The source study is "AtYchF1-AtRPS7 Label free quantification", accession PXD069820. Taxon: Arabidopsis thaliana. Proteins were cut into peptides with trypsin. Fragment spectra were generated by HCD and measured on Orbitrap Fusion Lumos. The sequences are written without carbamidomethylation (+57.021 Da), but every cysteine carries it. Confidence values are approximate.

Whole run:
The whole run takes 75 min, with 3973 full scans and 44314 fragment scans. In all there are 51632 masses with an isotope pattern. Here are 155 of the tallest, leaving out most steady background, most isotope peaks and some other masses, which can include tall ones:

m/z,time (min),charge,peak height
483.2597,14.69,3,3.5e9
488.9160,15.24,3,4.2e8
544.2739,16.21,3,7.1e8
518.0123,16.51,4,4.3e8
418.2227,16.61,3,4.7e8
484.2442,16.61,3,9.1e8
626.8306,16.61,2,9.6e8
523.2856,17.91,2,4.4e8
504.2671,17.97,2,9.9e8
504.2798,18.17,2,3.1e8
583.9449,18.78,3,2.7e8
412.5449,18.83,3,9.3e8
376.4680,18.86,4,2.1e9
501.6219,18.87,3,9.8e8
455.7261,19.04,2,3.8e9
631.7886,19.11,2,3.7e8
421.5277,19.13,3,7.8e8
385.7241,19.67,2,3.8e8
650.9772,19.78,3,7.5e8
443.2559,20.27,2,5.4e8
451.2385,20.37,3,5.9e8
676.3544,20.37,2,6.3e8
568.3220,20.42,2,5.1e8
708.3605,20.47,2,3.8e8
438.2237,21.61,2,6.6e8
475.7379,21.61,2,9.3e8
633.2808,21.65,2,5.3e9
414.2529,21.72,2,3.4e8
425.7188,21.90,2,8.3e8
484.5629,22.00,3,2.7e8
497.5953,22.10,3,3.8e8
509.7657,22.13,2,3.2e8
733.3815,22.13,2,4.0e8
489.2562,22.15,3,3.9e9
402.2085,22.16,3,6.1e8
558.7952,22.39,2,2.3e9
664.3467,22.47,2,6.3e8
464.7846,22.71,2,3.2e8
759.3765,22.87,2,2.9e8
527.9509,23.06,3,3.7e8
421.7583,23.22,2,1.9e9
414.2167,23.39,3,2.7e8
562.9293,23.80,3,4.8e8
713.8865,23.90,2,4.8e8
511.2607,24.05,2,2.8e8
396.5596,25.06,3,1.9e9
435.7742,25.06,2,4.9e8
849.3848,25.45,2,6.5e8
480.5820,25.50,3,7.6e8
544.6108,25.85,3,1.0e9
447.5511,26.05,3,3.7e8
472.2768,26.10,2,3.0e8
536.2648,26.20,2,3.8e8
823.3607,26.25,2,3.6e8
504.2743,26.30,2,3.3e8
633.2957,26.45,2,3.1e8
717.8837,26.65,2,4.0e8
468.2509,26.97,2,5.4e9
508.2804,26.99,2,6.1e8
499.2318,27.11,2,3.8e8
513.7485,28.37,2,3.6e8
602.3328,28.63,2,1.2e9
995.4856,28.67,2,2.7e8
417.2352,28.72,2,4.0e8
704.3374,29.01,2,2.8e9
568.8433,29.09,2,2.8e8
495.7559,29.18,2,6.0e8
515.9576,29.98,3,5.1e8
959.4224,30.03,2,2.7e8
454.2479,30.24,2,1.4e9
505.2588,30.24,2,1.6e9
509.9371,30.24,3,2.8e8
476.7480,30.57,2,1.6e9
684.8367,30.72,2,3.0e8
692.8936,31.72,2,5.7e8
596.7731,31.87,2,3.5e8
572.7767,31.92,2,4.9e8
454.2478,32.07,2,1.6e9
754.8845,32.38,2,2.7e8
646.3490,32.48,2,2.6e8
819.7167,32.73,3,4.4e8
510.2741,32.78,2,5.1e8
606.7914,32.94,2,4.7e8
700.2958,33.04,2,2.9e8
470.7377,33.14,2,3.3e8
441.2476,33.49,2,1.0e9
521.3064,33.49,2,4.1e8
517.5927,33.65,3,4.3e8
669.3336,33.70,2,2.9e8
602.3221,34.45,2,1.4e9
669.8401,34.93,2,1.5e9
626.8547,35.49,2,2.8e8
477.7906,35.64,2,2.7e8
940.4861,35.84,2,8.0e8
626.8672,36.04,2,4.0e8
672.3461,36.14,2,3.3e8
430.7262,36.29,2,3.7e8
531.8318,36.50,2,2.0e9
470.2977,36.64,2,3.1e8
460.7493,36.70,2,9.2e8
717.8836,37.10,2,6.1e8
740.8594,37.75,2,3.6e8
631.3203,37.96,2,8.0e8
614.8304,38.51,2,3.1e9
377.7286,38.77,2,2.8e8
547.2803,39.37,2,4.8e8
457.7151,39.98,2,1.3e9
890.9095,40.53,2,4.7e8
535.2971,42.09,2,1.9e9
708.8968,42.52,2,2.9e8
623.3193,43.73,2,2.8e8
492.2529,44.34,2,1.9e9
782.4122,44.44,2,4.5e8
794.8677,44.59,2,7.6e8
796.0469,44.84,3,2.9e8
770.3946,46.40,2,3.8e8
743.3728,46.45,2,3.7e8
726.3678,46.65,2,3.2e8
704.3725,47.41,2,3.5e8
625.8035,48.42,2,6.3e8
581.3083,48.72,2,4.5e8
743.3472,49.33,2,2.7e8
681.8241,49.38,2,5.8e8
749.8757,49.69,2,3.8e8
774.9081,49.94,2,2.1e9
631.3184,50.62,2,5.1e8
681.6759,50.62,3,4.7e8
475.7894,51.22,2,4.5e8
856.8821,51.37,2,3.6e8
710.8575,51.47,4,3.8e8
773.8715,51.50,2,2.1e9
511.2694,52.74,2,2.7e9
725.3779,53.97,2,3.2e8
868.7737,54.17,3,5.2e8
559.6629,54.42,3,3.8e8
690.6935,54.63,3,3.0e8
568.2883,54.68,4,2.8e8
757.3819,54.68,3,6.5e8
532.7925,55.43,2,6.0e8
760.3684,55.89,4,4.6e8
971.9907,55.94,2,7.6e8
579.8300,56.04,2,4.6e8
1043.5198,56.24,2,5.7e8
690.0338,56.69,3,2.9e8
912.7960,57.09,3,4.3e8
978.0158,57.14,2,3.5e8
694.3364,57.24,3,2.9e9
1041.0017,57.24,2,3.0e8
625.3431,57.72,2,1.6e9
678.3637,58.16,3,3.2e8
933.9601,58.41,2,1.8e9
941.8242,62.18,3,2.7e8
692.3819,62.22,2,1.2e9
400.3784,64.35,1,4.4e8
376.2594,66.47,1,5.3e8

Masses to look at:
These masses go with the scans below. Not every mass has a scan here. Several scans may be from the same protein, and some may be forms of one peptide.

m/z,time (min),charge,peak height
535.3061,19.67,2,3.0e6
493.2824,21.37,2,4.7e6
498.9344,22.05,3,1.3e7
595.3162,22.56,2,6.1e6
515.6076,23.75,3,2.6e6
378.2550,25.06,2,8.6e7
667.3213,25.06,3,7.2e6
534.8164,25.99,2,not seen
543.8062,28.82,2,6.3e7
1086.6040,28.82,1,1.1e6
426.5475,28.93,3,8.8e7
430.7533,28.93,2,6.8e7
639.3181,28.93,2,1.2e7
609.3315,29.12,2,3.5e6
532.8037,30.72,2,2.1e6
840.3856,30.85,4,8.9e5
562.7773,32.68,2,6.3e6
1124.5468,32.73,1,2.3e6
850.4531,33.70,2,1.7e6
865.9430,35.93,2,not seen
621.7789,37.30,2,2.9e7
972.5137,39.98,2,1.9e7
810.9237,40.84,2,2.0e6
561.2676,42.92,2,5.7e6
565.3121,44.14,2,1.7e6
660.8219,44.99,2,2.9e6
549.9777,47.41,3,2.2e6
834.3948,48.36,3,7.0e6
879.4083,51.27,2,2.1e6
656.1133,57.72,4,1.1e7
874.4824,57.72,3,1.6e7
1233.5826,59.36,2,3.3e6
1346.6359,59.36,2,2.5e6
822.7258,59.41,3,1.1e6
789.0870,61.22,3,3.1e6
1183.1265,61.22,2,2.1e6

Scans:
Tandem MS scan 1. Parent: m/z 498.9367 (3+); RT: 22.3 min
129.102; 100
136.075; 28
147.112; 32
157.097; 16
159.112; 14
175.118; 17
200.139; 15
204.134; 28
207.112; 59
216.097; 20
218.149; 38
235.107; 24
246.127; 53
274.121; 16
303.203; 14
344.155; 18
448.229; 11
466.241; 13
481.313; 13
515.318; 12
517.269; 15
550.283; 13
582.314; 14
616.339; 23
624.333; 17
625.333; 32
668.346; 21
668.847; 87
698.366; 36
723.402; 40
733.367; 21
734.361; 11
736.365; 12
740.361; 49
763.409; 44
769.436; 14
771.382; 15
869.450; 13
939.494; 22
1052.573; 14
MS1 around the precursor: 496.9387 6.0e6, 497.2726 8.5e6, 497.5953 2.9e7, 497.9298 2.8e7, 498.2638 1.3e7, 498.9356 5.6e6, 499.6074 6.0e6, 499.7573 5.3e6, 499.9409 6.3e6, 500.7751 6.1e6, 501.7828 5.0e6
What each peak is:
147.112	y1
218.149	y2
740.361	y6
939.494	y8
1052.573	y9
698.366	y12++
129.102	y1-H2O
200.139	y2-H2O
159.112	a2
344.155	int SQQ
136.075	imm(Y)
First choice: VSQQIAKPFYDAK
P(correct): 99%

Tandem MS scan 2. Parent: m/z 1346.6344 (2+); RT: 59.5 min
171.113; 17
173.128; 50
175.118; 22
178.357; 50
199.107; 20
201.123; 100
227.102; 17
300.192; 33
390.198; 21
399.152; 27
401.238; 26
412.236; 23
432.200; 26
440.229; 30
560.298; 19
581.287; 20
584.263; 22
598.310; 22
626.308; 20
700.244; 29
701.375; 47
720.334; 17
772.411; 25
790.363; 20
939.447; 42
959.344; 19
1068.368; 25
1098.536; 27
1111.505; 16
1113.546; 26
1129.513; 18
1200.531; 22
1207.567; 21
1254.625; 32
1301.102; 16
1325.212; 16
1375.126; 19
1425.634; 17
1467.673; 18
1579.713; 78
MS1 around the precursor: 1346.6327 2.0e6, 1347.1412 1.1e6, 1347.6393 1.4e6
What each peak is:
390.198	y4
560.298	y6
720.334	y7
1200.531	y11
1425.634	y13
1579.713	y15
790.363	y15++
440.229	b4
626.308	b5
1113.546	b10
412.236	a4
598.310	a5
First choice: WPVGWPIGGYPGPQGPYYCGIGADK
P(correct): 90%

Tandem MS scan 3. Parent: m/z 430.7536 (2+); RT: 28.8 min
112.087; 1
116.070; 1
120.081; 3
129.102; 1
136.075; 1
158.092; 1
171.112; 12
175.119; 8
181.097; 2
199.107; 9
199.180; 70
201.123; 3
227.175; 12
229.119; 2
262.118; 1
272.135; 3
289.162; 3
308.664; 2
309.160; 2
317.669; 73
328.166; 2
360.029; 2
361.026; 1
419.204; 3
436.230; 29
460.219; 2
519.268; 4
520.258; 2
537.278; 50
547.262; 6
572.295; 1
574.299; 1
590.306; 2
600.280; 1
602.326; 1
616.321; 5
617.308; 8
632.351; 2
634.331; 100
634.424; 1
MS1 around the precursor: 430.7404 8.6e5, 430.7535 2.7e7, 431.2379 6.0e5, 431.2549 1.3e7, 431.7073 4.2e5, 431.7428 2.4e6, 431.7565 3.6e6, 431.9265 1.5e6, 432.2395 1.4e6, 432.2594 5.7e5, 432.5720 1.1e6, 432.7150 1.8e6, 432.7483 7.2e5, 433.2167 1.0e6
What each peak is:
175.119	y1
289.162	y2
436.230	y3
537.278	y4
634.331	y5
317.669	y5++
227.175	b2
158.092	y1-NH3
272.135	y2-NH3
419.204	y3-NH3
519.268	y4-H2O
616.321	y5-H2O
617.308	y5-NH3
308.664	y5-H2O++
309.160	y5-NH3++
199.180	a2
171.112	int PT-CO
181.097	int PT-H2O
199.107	int PT
262.118	int FN
460.219	int PTFN
112.087	imm(R-NH3)
120.081	imm(F)
First choice: LIPTFNR
P(correct): 99%

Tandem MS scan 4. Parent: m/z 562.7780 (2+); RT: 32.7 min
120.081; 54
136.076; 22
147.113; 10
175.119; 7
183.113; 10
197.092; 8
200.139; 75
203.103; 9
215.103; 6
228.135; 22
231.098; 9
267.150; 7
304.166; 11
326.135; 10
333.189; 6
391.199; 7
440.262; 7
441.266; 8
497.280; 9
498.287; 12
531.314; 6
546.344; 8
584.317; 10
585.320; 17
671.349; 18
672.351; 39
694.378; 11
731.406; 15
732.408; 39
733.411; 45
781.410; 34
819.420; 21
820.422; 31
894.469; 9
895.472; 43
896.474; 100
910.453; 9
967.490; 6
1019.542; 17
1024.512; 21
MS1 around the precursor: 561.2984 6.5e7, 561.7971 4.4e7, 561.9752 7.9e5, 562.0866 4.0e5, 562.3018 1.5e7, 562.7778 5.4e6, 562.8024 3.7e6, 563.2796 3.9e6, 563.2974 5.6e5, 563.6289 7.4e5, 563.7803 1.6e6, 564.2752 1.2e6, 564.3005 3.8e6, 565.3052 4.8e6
What each peak is:
147.113	y1
531.314	y5
694.378	y6
781.410	y7
910.453	y8
215.103	b2
197.092	b2-H2O
326.135	b3-H2O
136.076	imm(Y)
First choice: (ac)-ATESYEAAIK
P(correct): 90%
Probably co-isolated: NLYGEVIGTR, charge 2, m/z 561.30; its peaks: y1 175.119, b2 228.135, y3 333.189, b3 391.199, y7 731.406, y8 894.469

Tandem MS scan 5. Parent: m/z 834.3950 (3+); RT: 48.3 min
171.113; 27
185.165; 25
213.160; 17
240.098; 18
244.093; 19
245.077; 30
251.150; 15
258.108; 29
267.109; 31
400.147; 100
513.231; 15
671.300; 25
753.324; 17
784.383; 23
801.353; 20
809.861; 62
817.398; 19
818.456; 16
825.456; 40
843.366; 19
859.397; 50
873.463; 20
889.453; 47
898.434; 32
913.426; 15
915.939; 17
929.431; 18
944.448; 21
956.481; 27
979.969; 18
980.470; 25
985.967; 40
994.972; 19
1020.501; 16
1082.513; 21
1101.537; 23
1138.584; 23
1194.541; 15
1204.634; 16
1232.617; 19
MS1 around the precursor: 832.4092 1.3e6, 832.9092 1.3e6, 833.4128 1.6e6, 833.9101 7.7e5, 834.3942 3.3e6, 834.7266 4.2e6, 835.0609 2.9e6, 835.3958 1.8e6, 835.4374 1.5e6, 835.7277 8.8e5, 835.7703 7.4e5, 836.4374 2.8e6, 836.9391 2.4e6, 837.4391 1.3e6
What each peak is:
400.147	y3
513.231	y4
671.300	y6
784.383	y7
898.434	y15++
979.969	y16++
1194.541	y20++
171.113	b2
843.366	b7
809.861	b13++
859.397	b14++
915.939	b15++
944.448	b16++
994.972	b17++
245.077	y2-H2O
980.470	y9-H2O
801.353	b13-NH3++
985.967	b17-H2O++
185.165	int VL-CO
213.160	int VL
244.093	int EN
251.150	int HL
267.109	int HE
First choice: LGENEYHLFRDEDVLGTLHED
P(correct): 99%

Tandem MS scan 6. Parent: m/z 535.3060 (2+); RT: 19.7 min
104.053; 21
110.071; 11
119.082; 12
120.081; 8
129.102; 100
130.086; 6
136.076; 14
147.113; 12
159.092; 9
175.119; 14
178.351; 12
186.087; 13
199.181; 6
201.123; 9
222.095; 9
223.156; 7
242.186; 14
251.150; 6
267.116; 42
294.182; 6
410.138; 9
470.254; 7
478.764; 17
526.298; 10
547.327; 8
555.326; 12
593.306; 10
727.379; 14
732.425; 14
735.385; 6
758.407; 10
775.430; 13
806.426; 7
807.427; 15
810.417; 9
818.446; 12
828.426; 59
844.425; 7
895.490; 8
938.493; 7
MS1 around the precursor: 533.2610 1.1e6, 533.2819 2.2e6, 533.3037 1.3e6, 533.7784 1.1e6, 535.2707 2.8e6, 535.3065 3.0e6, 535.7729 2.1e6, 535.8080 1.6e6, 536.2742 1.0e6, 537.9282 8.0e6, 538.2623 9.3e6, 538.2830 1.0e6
What each peak is:
147.113	y1
294.182	y2
727.379	y6
828.426	y7
478.764	y8++
242.186	b2
547.327	b5
129.102	y1-H2O
130.086	y1-NH3
810.417	y7-H2O
470.254	y8-NH3++
526.298	parent-H2O++
120.081	imm(F)
First choice: IKTGFTQFK
P(correct): 99%

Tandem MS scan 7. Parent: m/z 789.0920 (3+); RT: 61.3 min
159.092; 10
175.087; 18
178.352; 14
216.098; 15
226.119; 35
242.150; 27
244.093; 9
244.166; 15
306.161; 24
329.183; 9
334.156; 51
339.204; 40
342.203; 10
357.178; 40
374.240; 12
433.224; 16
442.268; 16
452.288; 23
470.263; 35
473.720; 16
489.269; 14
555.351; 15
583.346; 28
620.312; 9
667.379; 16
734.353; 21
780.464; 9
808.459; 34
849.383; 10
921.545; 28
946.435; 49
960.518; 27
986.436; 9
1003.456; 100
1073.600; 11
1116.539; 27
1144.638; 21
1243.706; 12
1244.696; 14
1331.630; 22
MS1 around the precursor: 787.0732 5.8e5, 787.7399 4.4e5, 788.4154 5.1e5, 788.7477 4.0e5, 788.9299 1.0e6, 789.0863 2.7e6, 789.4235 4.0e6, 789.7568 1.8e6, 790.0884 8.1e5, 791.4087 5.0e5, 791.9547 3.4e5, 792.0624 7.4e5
What each peak is:
374.240	y3
489.269	y4
620.312	y5
734.353	y6
849.383	y7
946.435	y8
473.720	y8++
1003.456	y9
1116.539	y10
1331.630	y12
242.150	b2
357.178	b3
470.263	b4
583.346	b5
808.459	b7
921.545	b8
986.436	y9-NH3
329.183	a3
442.268	a4
555.351	a5
780.464	a7
216.098	int SQ
226.119	int PQ
244.093	int QD
339.204	int LPQ
342.203	int DIL
452.288	int ILPQ
667.379	int PQIISQ
First choice: LQDILPQIISQLGPDNMDNLK
P(correct): 90%
Probably co-isolated: FWVALGDGINLFPK, charge 2, m/z 788.93; its peaks: y2 244.166, b2 334.156, b3 433.224, y9 960.518, y10 1073.600, y11 1144.638, y12 1243.706

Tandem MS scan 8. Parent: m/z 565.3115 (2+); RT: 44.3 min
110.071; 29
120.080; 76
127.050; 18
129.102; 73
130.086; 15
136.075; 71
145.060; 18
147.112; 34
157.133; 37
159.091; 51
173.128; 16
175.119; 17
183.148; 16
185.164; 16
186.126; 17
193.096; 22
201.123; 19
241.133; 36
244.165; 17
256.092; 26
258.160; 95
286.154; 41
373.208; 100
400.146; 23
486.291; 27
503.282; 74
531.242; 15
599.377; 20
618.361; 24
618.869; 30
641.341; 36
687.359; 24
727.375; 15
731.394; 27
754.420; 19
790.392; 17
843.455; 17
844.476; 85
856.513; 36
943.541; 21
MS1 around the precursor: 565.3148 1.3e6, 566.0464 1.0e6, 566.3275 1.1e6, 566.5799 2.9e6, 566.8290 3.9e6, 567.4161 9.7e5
What each peak is:
147.112	y1
373.208	y3
486.291	y4
599.377	y5
856.513	y8
145.060	b1
531.242	b5
129.102	y1-H2O
130.086	y1-NH3
256.092	b2-H2O
400.146	b4-H2O
First choice: (carb)-TESGILLPEK
P(correct): 90%

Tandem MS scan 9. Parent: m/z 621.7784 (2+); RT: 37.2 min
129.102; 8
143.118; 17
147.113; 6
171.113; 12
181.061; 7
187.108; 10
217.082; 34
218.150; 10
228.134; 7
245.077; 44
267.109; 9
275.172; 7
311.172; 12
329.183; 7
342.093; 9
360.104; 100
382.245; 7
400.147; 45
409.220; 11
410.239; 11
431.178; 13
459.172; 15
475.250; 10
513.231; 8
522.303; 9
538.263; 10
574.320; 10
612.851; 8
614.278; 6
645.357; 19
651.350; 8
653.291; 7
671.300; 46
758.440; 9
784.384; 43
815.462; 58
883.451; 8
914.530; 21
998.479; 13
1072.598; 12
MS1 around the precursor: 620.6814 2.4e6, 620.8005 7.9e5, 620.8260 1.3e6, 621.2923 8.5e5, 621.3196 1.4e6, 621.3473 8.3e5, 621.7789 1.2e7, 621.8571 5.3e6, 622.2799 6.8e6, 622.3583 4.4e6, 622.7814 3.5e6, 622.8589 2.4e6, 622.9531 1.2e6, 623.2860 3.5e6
Relative to scan 5, this peptide measures about 1258.62 Da lighter. The peaks in common include scan 5's y3, y4, y6 and y7.
What each peak is:
400.147	y3
513.231	y4
614.278	y5
671.300	y6
784.384	y7
883.451	y8
998.479	y9
245.077	b2
360.104	b3
459.172	b4
653.291	y6-H2O
342.093	b3-H2O
217.082	a2
431.178	a4
143.118	int LG-CO
171.113	int LG
267.109	int HE
409.220	int GTLH
First choice: DEDVLGTLHED
P(correct): 99%

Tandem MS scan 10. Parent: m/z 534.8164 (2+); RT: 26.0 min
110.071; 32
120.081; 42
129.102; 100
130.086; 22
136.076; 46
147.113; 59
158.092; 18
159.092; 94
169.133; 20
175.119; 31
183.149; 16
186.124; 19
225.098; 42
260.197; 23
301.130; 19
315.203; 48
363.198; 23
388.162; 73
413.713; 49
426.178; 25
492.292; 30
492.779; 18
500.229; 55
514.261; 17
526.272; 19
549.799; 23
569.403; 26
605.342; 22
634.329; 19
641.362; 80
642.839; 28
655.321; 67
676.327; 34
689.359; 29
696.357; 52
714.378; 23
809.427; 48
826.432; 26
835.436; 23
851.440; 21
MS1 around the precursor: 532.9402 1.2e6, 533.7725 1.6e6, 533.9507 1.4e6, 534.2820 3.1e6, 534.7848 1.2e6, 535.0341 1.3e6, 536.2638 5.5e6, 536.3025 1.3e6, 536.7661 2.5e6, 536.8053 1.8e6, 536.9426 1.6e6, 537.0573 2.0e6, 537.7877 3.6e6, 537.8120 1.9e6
What each peak is:
147.113	y1
260.197	y2
569.403	y5
500.229	b4
696.357	b6
809.427	b7
129.102	y1-H2O
130.086	y1-NH3
First choice: RMPDPVLIK
P(correct): 98%
Probably co-isolated: SHYPLGPVWNASGKPASAPAK, charge 4, m/z 534.53; its peaks: b2 225.098, y3 315.203, b3 388.162, y7 641.362, b6 655.321, b8 851.440

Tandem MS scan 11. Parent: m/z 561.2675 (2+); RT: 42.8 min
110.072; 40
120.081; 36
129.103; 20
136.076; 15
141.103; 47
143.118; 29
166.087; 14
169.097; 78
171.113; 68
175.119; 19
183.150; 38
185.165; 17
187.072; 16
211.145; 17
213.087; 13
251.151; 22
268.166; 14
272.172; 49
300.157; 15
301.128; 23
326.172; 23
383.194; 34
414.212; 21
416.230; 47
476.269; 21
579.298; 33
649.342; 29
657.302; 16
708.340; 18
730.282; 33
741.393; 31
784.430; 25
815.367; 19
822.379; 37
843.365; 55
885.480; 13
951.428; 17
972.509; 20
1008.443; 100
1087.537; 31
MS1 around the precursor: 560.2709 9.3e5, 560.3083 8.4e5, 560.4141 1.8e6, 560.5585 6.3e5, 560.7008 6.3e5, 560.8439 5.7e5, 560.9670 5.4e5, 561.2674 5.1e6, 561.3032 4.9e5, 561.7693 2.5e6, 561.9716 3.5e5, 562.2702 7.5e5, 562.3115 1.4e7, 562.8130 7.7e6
What each peak is:
166.087	y1
416.230	y3
579.298	y4
708.340	y5
822.379	y6
951.428	y7
1008.443	y8
171.113	b2
300.157	b3
843.365	b7
143.118	a2
815.367	a7
187.072	int GE
251.151	int HL
301.128	int YH
414.212	int YHL
110.072	imm(H)
120.081	imm(F)
136.076	imm(Y)
First choice: LGENEYHLF
P(correct): 99%

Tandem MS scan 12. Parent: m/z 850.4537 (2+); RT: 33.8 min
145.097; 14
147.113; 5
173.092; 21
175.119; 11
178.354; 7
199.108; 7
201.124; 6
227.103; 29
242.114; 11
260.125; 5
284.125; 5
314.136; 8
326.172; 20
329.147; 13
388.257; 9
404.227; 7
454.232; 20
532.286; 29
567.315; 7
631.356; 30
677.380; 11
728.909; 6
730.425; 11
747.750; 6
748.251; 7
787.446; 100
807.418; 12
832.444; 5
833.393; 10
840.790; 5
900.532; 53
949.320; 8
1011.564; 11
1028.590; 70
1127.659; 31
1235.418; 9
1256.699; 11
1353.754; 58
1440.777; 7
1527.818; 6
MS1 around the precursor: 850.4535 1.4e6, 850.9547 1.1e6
What each peak is:
175.119	y1
404.227	y4
532.286	y6
631.356	y7
730.425	y8
787.446	y9
900.532	y10
1028.590	y11
1127.659	y12
1256.699	y13
1353.754	y14
677.380	y14++
1440.777	y15
1527.818	y16
173.092	b2
260.125	b3
1011.564	y11-NH3
242.114	b3-H2O
329.147	b4-H2O
145.097	a2
199.108	int PE-CO
227.103	int PE
314.136	int SPE
326.172	int PEV
454.232	int PEVQ
567.315	int PEVQI
First choice: TASSPEVQIGVVGAGTAR
P(correct): 99%

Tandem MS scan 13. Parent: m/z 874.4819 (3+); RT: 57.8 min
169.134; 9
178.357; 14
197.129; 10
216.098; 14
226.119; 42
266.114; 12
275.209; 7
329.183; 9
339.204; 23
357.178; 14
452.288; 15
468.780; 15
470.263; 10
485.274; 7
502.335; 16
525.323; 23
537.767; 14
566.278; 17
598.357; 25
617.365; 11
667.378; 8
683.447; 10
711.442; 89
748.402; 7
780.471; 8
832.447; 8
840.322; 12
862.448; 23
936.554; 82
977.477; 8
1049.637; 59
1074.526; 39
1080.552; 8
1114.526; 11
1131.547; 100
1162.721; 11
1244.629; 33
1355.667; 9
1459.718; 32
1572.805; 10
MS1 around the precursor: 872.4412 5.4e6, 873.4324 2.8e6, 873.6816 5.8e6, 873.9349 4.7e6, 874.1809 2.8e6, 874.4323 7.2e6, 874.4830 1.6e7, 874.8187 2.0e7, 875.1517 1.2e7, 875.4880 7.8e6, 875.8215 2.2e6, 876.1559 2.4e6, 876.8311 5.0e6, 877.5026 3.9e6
What each peak is:
275.209	y2
502.335	y4
617.365	y5
748.402	y6
862.448	y7
977.477	y8
1074.526	y9
537.767	y9++
1131.547	y10
566.278	y10++
1244.629	y11
1459.718	y13
1572.805	y14
485.274	b4
598.357	b5
711.442	b6
936.554	b8
468.780	b8++
1049.637	b9
525.323	b9++
1162.721	b10
1114.526	y10-NH3
1355.667	y12-NH3
683.447	a6
216.098	int SQ
226.119	int PQ
329.183	int ISQ
339.204	int LPQ
357.178	int LQD
452.288	int ILPQ
470.263	int LQDI
667.378	int PQIISQ
First choice: KLQDILPQIISQLGPDNMDNLKK
P(correct): 99%

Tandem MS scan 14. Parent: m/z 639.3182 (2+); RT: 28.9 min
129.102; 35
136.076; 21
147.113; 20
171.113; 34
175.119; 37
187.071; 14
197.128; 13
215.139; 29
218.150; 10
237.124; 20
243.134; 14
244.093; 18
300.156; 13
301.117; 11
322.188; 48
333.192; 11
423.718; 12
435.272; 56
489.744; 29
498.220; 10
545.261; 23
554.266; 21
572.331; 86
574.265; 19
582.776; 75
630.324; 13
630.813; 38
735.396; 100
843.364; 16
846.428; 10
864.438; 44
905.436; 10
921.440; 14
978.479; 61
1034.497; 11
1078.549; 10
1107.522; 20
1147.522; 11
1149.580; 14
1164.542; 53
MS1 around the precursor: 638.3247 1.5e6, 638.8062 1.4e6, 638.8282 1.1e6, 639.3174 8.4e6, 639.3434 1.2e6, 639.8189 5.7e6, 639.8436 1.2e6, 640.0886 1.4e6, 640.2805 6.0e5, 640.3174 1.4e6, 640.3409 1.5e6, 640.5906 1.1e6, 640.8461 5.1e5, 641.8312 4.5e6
Relative to scan 11, this peptide measures about 156.10 Da heavier. Recurring here: that scan's b2, b3 and b7. Shifted by that mass: scan 11's y1 to 322.188 (y2 here), y3 to 572.331 (y4 here), y4 to 735.396 (y5 here), y5 to 864.438 (y6 here), y6 to 978.479 (y7 here).
What each peak is:
175.119	y1
322.188	y2
435.272	y3
572.331	y4
735.396	y5
864.438	y6
978.479	y7
489.744	y7++
1107.522	y8
554.266	y8++
1164.542	y9
582.776	y9++
171.113	b2
300.156	b3
843.364	b7
846.428	y6-H2O
423.718	y6-H2O++
545.261	y8-H2O++
1147.522	y9-NH3
574.265	y9-NH3++
187.071	int GE
244.093	int EN
301.117	int GEN
136.076	imm(Y)
First choice: LGENEYHLFR
P(correct): 99%

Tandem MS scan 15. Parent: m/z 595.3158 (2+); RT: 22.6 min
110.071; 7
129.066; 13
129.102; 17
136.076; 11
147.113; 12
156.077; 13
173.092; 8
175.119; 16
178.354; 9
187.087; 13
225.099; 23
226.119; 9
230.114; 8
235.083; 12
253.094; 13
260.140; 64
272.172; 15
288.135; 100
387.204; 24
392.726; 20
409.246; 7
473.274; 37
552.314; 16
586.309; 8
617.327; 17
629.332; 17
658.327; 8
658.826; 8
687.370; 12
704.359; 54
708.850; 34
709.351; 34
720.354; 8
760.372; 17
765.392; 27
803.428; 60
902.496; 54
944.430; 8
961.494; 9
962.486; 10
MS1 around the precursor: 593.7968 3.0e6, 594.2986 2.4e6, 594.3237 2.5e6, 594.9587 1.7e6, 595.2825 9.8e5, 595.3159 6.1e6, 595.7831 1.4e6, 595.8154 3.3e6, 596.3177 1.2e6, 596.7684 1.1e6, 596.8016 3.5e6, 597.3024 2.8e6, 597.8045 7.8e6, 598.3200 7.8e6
What each peak is:
147.113	y1
473.274	y4
617.327	y6
704.359	y7
803.428	y8
902.496	y9
288.135	b2
387.204	b3
129.102	y1-H2O
260.140	a2
586.309	parent-H2O++
226.119	int PQ
230.114	int QT
First choice: TWVVSGSPQTK
P(correct): 99%

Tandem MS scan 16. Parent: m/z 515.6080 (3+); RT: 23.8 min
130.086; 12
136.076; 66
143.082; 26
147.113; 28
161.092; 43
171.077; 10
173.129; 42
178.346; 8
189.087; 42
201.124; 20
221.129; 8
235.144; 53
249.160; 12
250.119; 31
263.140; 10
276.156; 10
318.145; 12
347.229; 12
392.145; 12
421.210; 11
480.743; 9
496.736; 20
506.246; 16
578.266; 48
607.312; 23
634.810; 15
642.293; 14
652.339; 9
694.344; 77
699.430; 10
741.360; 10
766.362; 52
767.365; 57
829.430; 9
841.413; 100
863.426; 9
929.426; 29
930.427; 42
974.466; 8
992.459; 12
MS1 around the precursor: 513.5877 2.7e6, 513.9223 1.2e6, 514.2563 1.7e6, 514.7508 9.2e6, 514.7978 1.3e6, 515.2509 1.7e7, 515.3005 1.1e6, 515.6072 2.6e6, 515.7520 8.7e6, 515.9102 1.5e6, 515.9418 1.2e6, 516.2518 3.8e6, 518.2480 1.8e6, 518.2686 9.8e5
What each peak is:
147.113	y1
974.466	y8
201.124	b2
130.086	y1-NH3
173.129	a2
136.076	imm(Y)
First choice: TVAVTVNGEIYNHK
P(correct): 60%
Probably co-isolated: STFSMETVK, charge 2, m/z 515.25; its peaks: b2 189.087, y3 347.229, y5 607.312, y6 694.344, y7 841.413

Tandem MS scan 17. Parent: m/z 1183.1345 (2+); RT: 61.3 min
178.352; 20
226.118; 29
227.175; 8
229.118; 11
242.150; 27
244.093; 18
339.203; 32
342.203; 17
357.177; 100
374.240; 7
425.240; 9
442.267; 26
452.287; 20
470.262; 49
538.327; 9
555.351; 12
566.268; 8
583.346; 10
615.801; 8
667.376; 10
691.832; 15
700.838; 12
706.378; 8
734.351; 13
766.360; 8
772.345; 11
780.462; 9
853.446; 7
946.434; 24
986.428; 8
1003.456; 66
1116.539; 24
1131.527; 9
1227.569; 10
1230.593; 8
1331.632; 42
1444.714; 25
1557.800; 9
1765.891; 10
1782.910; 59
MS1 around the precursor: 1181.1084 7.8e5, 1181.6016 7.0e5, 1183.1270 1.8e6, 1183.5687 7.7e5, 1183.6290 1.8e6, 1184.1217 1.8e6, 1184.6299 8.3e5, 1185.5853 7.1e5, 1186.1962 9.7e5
Same neutral mass as scan 7, at another charge and at about the same time. Shared peaks include that scan's b4, b5, y3, y6, y8, y9, y10 and y12.
What each peak is:
374.240	y3
734.351	y6
946.434	y8
1003.456	y9
1116.539	y10
1331.632	y12
1444.714	y13
1557.800	y14
1782.910	y16
242.150	b2
357.177	b3
470.262	b4
583.346	b5
986.428	y9-NH3
1227.569	y11-NH3
1765.891	y16-NH3
442.267	a4
555.351	a5
226.118	int PQ
227.175	int IL
229.118	int DI
244.093	int QD
339.203	int LPQ
342.203	int DIL
452.287	int ILPQ
667.376	int PQIISQ
First choice: LQDILPQIISQLGPDNMDNLK
P(correct): 90%

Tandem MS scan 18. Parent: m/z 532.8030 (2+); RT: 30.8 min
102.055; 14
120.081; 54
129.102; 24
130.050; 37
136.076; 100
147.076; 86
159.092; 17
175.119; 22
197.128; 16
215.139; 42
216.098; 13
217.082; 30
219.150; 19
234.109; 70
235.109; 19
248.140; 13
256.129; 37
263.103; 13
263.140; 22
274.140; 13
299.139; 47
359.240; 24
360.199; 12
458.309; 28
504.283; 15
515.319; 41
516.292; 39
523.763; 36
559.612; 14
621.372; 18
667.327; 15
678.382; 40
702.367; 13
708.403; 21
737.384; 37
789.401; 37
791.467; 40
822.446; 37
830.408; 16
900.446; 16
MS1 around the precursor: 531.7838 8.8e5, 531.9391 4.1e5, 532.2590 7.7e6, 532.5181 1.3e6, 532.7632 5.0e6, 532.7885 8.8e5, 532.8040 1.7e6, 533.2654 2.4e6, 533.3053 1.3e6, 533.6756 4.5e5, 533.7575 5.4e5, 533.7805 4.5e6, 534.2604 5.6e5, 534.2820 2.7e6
What each peak is:
515.319	y5
678.382	y6
791.467	y7
274.140	b3
129.102	y1-H2O
256.129	b3-H2O
147.076	a2
136.076	imm(Y)
First choice: SSVLYPASLK
P(correct): 90%

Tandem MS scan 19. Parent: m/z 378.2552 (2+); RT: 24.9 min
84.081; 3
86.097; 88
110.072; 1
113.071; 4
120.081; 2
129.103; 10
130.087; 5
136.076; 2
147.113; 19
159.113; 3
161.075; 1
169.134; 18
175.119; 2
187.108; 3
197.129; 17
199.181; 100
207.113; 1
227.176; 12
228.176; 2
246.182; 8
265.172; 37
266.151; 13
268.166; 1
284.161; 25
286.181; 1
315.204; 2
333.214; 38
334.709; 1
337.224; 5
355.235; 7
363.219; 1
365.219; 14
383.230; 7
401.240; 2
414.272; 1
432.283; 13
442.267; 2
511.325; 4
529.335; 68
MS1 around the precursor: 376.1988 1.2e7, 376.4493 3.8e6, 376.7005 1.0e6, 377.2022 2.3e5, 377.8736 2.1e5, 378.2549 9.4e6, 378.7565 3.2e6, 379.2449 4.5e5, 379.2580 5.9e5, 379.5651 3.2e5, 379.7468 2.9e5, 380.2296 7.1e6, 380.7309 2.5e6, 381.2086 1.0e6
What each peak is:
147.113	y1
246.182	y2
333.214	y3
432.283	y4
529.335	y5
265.172	y5++
227.176	b2
129.103	y1-H2O
130.087	y1-NH3
315.204	y3-H2O
414.272	y4-H2O
511.325	y5-H2O
199.181	a2
159.113	int VS-CO
169.134	int PV-CO
187.108	int VS
197.129	int PV
266.151	int PVS-H2O
284.161	int PVS
383.230	int PVSV
84.081	imm(K-NH3)
86.097	imm(L/I)
First choice: LIPVSVK
P(correct): 70%
Competing matches: IIPVSVK - 30%

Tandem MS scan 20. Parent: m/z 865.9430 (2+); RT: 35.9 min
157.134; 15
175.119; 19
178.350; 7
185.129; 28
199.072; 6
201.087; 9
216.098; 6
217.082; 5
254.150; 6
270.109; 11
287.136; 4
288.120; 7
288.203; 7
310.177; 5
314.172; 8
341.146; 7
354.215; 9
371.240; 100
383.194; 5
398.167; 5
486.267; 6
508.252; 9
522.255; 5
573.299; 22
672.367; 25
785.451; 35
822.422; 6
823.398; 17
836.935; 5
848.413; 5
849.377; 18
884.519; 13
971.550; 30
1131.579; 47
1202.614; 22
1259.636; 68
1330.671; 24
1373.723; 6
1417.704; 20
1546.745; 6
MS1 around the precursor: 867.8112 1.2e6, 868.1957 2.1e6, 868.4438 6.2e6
What each peak is:
175.119	y1
371.240	y3
486.267	y4
573.299	y5
672.367	y6
785.451	y7
884.519	y8
971.550	y9
1131.579	y10
1202.614	y11
1259.636	y12
1330.671	y13
1417.704	y14
1546.745	y15
185.129	b2
314.172	b3
354.215	y3-NH3
383.194	b4-H2O
157.134	a2
199.072	int ES-H2O
201.087	int AE
216.098	int SAG
217.082	int ES
270.109	int AES-H2O
287.136	int SAGA
288.120	int AES
First choice: LAESAGACSVIVSDPVR
P(correct): 50%
Competing matches: IAESAGACSVIVSDPVR - 50%

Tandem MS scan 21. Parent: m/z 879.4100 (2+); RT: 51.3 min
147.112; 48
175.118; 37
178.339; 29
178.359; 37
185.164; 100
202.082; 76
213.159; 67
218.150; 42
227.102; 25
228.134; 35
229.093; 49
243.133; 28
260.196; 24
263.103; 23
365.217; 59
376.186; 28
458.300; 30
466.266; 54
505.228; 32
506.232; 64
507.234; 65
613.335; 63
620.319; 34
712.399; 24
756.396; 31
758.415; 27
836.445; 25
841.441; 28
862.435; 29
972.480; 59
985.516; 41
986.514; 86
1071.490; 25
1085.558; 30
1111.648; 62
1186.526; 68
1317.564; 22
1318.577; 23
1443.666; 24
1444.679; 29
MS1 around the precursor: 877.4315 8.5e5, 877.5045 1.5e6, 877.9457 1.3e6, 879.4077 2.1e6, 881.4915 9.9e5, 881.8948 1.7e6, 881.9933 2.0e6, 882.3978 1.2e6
What each peak is:
147.112	y1
218.150	y2
365.217	y3
466.266	y4
613.335	y5
712.399	y6
841.441	y7
1071.490	y9
1186.526	y10
1317.564	y11
213.159	b2
185.164	a2
376.186	int EVF
1318.577	y11 M+1
First choice: VLNNMDDDEVFTFAK
P(correct): 99%

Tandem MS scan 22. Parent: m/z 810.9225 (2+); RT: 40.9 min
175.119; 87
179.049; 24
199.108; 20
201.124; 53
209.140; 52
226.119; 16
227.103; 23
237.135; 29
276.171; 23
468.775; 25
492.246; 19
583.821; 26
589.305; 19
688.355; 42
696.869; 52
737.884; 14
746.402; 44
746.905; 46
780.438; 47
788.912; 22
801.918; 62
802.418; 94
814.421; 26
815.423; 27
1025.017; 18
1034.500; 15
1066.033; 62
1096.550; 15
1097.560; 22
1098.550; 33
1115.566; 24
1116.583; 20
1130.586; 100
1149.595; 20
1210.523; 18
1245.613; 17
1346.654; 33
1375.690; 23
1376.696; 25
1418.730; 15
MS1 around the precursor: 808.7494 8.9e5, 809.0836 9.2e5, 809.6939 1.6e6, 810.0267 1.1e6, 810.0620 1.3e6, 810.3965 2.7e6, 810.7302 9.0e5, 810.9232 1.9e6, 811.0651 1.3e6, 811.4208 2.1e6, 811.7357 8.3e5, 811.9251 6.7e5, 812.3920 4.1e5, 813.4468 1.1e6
What each peak is: none made
First choice: none found

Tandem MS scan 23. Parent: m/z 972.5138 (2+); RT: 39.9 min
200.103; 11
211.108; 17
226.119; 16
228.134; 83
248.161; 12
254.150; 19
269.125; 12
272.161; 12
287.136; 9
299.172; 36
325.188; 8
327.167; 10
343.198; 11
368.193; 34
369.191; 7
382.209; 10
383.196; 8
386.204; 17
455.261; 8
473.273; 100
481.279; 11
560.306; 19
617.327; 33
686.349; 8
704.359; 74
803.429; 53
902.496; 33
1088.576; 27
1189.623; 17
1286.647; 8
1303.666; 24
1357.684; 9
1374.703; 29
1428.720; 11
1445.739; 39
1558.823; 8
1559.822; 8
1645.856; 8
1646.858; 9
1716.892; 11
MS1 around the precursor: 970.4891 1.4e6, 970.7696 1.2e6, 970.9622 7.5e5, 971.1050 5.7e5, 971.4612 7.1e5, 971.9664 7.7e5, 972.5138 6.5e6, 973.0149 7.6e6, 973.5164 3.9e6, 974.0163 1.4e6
Relative to scan 15, this peptide measures about 754.40 Da heavier. The peaks in common include that scan's y4, y6, y7, y8 and y9.
What each peak is:
248.161	y2
473.273	y4
560.306	y5
617.327	y6
704.359	y7
803.429	y8
902.496	y9
1088.576	y10
1189.623	y11
1303.666	y12
1374.703	y13
1445.739	y14
1558.823	y15
1645.856	y16
1716.892	y17
228.134	b2
299.172	b3
386.204	b4
455.261	y4-H2O
686.349	y7-H2O
1286.647	y12-NH3
1357.684	y13-NH3
1428.720	y14-NH3
211.108	b2-NH3
368.193	b4-H2O
481.279	b5-H2O
200.103	int QA
226.119	int PQ
254.150	int ASI-H2O
269.125	int QAS-H2O
272.161	int ASI
287.136	int QAS
327.167	int PQT
343.198	int ASIA
1559.822	y15 M+1
1646.858	y16 M+1
First choice: VQASIAANTWVVSGSPQTK
P(correct): 99%

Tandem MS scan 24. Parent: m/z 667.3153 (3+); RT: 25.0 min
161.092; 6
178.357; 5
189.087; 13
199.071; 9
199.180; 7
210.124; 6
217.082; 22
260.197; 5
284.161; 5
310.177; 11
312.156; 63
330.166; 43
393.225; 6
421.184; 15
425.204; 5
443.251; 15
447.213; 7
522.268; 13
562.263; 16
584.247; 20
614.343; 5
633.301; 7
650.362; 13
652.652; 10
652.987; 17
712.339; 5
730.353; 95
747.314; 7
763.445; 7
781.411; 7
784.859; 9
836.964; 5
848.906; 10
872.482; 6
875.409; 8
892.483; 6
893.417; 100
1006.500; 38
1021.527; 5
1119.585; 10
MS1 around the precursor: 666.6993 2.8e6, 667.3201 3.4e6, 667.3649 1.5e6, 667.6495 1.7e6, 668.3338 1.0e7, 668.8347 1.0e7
What each peak is:
260.197	y2
781.411	y7
189.087	b2
893.417	y8-NH3
447.213	y8-NH3++
784.859	y14-NH3++
848.906	y15-H2O++
161.092	a2
First choice: TSPEKDEMATESYEAAIK
P(correct): 60%

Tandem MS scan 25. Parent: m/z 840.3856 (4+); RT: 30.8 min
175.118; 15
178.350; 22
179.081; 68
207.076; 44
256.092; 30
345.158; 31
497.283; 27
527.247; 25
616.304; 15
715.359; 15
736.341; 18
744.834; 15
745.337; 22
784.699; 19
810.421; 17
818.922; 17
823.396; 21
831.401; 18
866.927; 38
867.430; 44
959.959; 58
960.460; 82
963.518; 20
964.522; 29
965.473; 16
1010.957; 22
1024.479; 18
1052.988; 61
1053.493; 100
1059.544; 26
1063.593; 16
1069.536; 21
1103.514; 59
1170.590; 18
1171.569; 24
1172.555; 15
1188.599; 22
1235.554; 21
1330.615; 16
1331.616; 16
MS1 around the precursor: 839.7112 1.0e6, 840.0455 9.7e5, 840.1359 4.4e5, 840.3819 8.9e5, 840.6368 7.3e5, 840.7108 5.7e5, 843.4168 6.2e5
What each peak is: none made
First choice: no reliable match

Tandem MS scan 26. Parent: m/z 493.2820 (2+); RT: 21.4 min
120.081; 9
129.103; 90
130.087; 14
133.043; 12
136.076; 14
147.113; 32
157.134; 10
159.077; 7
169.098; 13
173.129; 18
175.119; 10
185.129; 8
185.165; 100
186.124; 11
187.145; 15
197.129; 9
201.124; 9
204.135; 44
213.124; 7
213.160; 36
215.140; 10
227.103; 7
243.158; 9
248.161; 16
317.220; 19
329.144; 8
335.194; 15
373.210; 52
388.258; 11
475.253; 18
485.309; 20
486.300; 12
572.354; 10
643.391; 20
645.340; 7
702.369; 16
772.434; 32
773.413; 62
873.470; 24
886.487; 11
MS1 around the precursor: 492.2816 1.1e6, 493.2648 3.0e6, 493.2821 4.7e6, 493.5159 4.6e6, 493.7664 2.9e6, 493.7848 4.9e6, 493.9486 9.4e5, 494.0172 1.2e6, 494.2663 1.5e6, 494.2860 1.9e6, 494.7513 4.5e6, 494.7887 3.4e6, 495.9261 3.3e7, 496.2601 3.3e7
What each peak is:
147.113	y1
373.210	y3
702.369	y6
773.413	y7
886.487	y8
213.160	b2
129.103	y1-H2O
130.087	y1-NH3
185.165	a2
First choice: VLASELPEK
P(correct): 99%
Probably co-isolated: VIKDENGNVKLDCPAIGK, charge 4, m/z 493.27; its peaks: y2 204.135, y3 317.220, y4 388.258, y5 485.309, y6 645.340

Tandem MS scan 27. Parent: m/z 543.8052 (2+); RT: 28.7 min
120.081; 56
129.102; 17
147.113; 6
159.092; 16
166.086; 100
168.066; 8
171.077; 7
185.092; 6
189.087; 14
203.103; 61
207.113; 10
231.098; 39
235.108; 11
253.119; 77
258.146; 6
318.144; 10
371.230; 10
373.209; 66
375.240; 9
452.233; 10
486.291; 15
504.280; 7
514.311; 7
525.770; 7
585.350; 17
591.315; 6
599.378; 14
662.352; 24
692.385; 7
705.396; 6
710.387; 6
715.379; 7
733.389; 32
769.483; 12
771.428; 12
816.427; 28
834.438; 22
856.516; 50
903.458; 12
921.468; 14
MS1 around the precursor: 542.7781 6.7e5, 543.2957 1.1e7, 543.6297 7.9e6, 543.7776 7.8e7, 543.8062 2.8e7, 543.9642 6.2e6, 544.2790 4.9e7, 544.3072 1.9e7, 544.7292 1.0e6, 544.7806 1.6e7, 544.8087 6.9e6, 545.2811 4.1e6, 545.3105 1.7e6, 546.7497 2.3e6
Against scan 8, the neutral mass is about 43.01 Da lighter. The peaks in common include scan 8's y1, y3, y4, y5 and y8.
What each peak is:
147.113	y1
373.209	y3
486.291	y4
599.378	y5
769.483	y7
856.516	y8
231.098	b2
129.102	y1-H2O
258.146	y2-H2O
203.103	a2
371.230	int SGIL
First choice: TESGILLPEK
P(correct): 99%

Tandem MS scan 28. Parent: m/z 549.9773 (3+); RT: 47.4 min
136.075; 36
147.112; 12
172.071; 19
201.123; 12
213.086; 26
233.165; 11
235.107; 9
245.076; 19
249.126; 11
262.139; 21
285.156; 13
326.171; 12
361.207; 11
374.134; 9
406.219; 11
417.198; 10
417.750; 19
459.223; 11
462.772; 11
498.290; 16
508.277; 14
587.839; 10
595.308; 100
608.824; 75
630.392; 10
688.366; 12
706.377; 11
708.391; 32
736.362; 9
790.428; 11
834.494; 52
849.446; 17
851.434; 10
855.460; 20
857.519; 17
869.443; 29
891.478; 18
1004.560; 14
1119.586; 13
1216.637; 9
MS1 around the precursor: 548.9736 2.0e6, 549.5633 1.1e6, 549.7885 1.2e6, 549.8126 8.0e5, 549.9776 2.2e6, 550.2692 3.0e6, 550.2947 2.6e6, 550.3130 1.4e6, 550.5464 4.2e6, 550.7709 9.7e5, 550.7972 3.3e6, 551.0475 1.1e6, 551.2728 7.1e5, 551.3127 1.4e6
What each peak is:
834.494	y7
417.750	y7++
172.071	b2
285.156	b3
459.223	b5
First choice: NGISSLELPLIQHAR
P(correct): 90%
Probably co-isolated: EDFISFVDK, charge 2, m/z 550.27; its peaks: y1 147.112, b2 245.076, y2 262.139, y3 361.207, y4 508.277, y5 595.308, y6 708.391, y7 855.460

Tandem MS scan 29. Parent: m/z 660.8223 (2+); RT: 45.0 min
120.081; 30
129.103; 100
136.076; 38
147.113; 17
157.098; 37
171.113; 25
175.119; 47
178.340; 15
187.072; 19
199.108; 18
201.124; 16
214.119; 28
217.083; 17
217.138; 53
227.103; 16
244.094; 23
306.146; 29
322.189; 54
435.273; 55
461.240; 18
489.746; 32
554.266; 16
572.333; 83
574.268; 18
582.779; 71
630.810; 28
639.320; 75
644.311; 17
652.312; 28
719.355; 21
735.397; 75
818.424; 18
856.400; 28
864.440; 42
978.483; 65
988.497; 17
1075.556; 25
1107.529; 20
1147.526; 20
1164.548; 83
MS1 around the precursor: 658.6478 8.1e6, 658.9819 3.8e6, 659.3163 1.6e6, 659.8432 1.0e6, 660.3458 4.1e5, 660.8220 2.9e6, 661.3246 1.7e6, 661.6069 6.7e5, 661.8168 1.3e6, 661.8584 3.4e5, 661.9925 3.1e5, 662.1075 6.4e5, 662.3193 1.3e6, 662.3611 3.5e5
Against scan 14, the neutral mass is about 43.01 Da heavier. Recurring here: that scan's y5, y6, y7, y7++, y8, y8++, y9 and y9++. Moved by the same mass: scan 14's b2 to 214.119.
What each peak is:
175.119	y1
322.189	y2
435.273	y3
572.333	y4
735.397	y5
864.440	y6
978.483	y7
489.746	y7++
1107.529	y8
554.266	y8++
1164.548	y9
582.779	y9++
157.098	b1
214.119	b2
1147.526	y9-NH3
574.268	y9-NH3++
129.103	a1
652.312	parent-NH3++
187.072	int GE
244.094	int EN
120.081	imm(F)
136.076	imm(Y)
First choice: (carb)-LGENEYHLFR
P(correct): 85%

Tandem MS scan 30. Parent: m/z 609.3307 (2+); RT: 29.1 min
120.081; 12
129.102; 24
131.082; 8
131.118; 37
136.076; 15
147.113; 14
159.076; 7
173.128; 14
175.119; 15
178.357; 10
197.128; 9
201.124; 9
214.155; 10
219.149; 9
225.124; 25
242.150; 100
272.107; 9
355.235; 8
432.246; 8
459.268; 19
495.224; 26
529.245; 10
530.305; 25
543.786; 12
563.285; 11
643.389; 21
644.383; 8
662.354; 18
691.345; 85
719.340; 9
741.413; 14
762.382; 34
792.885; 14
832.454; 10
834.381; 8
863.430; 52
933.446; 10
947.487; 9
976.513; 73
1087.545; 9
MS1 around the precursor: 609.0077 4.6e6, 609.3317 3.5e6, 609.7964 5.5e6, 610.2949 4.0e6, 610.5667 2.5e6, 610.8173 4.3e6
What each peak is:
147.113	y1
495.224	y4
691.345	y6
762.382	y7
863.430	y8
976.513	y9
242.150	b2
355.235	b3
129.102	y1-H2O
1087.545	y10-NH3
543.786	y10-H2O++
225.124	b2-NH3
214.155	a2
197.128	int PV
First choice: LQLTAPVCTSK
P(correct): 99%

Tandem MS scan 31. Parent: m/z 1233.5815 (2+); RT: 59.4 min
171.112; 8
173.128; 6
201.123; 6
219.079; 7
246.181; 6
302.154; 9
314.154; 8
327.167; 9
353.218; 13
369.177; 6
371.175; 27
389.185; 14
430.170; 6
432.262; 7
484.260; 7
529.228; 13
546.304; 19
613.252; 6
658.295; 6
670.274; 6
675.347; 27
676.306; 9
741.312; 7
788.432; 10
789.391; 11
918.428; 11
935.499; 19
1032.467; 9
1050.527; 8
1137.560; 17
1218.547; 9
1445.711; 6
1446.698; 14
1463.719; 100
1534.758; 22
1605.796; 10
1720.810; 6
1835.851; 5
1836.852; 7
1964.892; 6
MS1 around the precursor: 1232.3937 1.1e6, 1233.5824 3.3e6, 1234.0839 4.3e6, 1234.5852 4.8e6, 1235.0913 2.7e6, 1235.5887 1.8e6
What each peak is:
246.181	y2
432.262	y3
546.304	y4
675.347	y5
788.432	y6
935.499	y7
1050.527	y8
1137.560	y9
1463.719	y12
1534.758	y13
1605.796	y14
1720.810	y15
1835.851	y16
918.428	y16++
1964.892	y17
171.112	b2
302.154	b3
389.185	b4
1445.711	y12-H2O
1446.698	y12-NH3
371.175	b4-H2O
484.260	b5-H2O
173.128	int SI-CO
201.123	int SI
219.079	int MS
327.167	int PTQ
430.170	int ENW
529.228	int PTQSD
1836.852	y16 M+1
First choice: GLMSIEDDAAPTQSDFIENWVK
P(correct): 99%

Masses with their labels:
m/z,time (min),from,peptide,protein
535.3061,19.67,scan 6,IKTGFTQFK,BCA4
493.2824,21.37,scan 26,VLASELPEK,UROS
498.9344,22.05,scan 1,VSQQIAKPFYDAK,HMGS
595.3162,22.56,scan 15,TWVVSGSPQTK,BTF3
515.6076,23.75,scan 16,TVAVTVNGEIYNHK (uncertain),"ASN2, if the peptide is right"
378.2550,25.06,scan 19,LIPVSVK (I or L uncertain),CPN10 (or a close relative)
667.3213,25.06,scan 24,TSPEKDEMATESYEAAIK (uncertain),"BCA4, if the peptide is right"
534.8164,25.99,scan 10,RMPDPVLIK,PDX12
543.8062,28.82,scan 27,TESGILLPEK,CPN10
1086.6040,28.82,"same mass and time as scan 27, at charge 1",TESGILLPEK,CPN10
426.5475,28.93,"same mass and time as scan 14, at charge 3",LGENEYHLFR,CPN10
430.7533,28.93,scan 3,LIPTFNR,CPN10
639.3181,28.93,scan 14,LGENEYHLFR,CPN10
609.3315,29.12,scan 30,LQLTAPVCTSK,protein-synthesizing GTPase (A0A384KBB6)
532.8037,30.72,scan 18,SSVLYPASLK,UROS
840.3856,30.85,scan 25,not assigned,-
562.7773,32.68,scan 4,(ac)-ATESYEAAIK,BCA4
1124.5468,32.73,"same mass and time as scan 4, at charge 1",(ac)-ATESYEAAIK,BCA4
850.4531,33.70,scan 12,TASSPEVQIGVVGAGTAR,UROS
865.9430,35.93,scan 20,LAESAGACSVIVSDPVR (I or L uncertain),PDX12
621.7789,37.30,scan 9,DEDVLGTLHED,CPN10
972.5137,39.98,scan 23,VQASIAANTWVVSGSPQTK,BTF3
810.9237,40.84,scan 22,not assigned,-
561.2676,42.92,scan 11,LGENEYHLF,CPN10
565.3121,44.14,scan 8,(carb)-TESGILLPEK,CPN10
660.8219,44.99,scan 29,(carb)-LGENEYHLFR,CPN10
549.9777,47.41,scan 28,NGISSLELPLIQHAR,UROS
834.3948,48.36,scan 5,LGENEYHLFRDEDVLGTLHED,CPN10
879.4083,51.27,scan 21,VLNNMDDDEVFTFAK,PDX12
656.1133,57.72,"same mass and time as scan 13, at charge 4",KLQDILPQIISQLGPDNMDNLKK,BTF3
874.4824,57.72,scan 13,KLQDILPQIISQLGPDNMDNLKK,BTF3
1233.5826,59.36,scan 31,GLMSIEDDAAPTQSDFIENWVK,BCA4
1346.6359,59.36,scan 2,WPVGWPIGGYPGPQGPYYCGIGADK,GLN1-1
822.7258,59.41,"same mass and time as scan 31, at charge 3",GLMSIEDDAAPTQSDFIENWVK,BCA4
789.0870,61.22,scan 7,LQDILPQIISQLGPDNMDNLK,BTF3
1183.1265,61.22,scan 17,LQDILPQIISQLGPDNMDNLK,BTF3

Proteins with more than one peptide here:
- Scans 3, 5, 8, 9, 11, 14, 19, 27 and 29: 7 peptides of 10 kDa chaperonin, mitochondrial (CPN10, P34893). These scans cover residues 5-11, 23-32, 55-61 and 78-98 of its 98 residues. 1 of the peptides could also come from a close relative.
- Scans 4, 6 and 31: 3 peptides of Beta carbonic anhydrase 4 (BCA4, Q94CE4). These scans cover residues 24-33, 74-82 and 177-198 of its 280 residues. Scan 24 may belong here too.
- Scans 7, 13, 15, 17 and 23: 4 peptides of Basic transcription factor 3 (BTF3, Q9SMW7). These scans cover residues 73-114 of its 165 residues.
- Scans 10, 20 and 21: 3 peptides of Pyridoxal 5'-phosphate synthase-like subunit PDX1.2 (PDX12, Q9ZNR6). These scans cover residues 57-73, 80-88 and 194-208 of its 314 residues.
- Scans 12, 18, 26 and 28: 4 peptides of Uroporphyrinogen-III synthase, chloroplastic (UROS, O48721). These scans cover residues 86-100, 136-153, 179-187 and 192-201 of its 321 residues.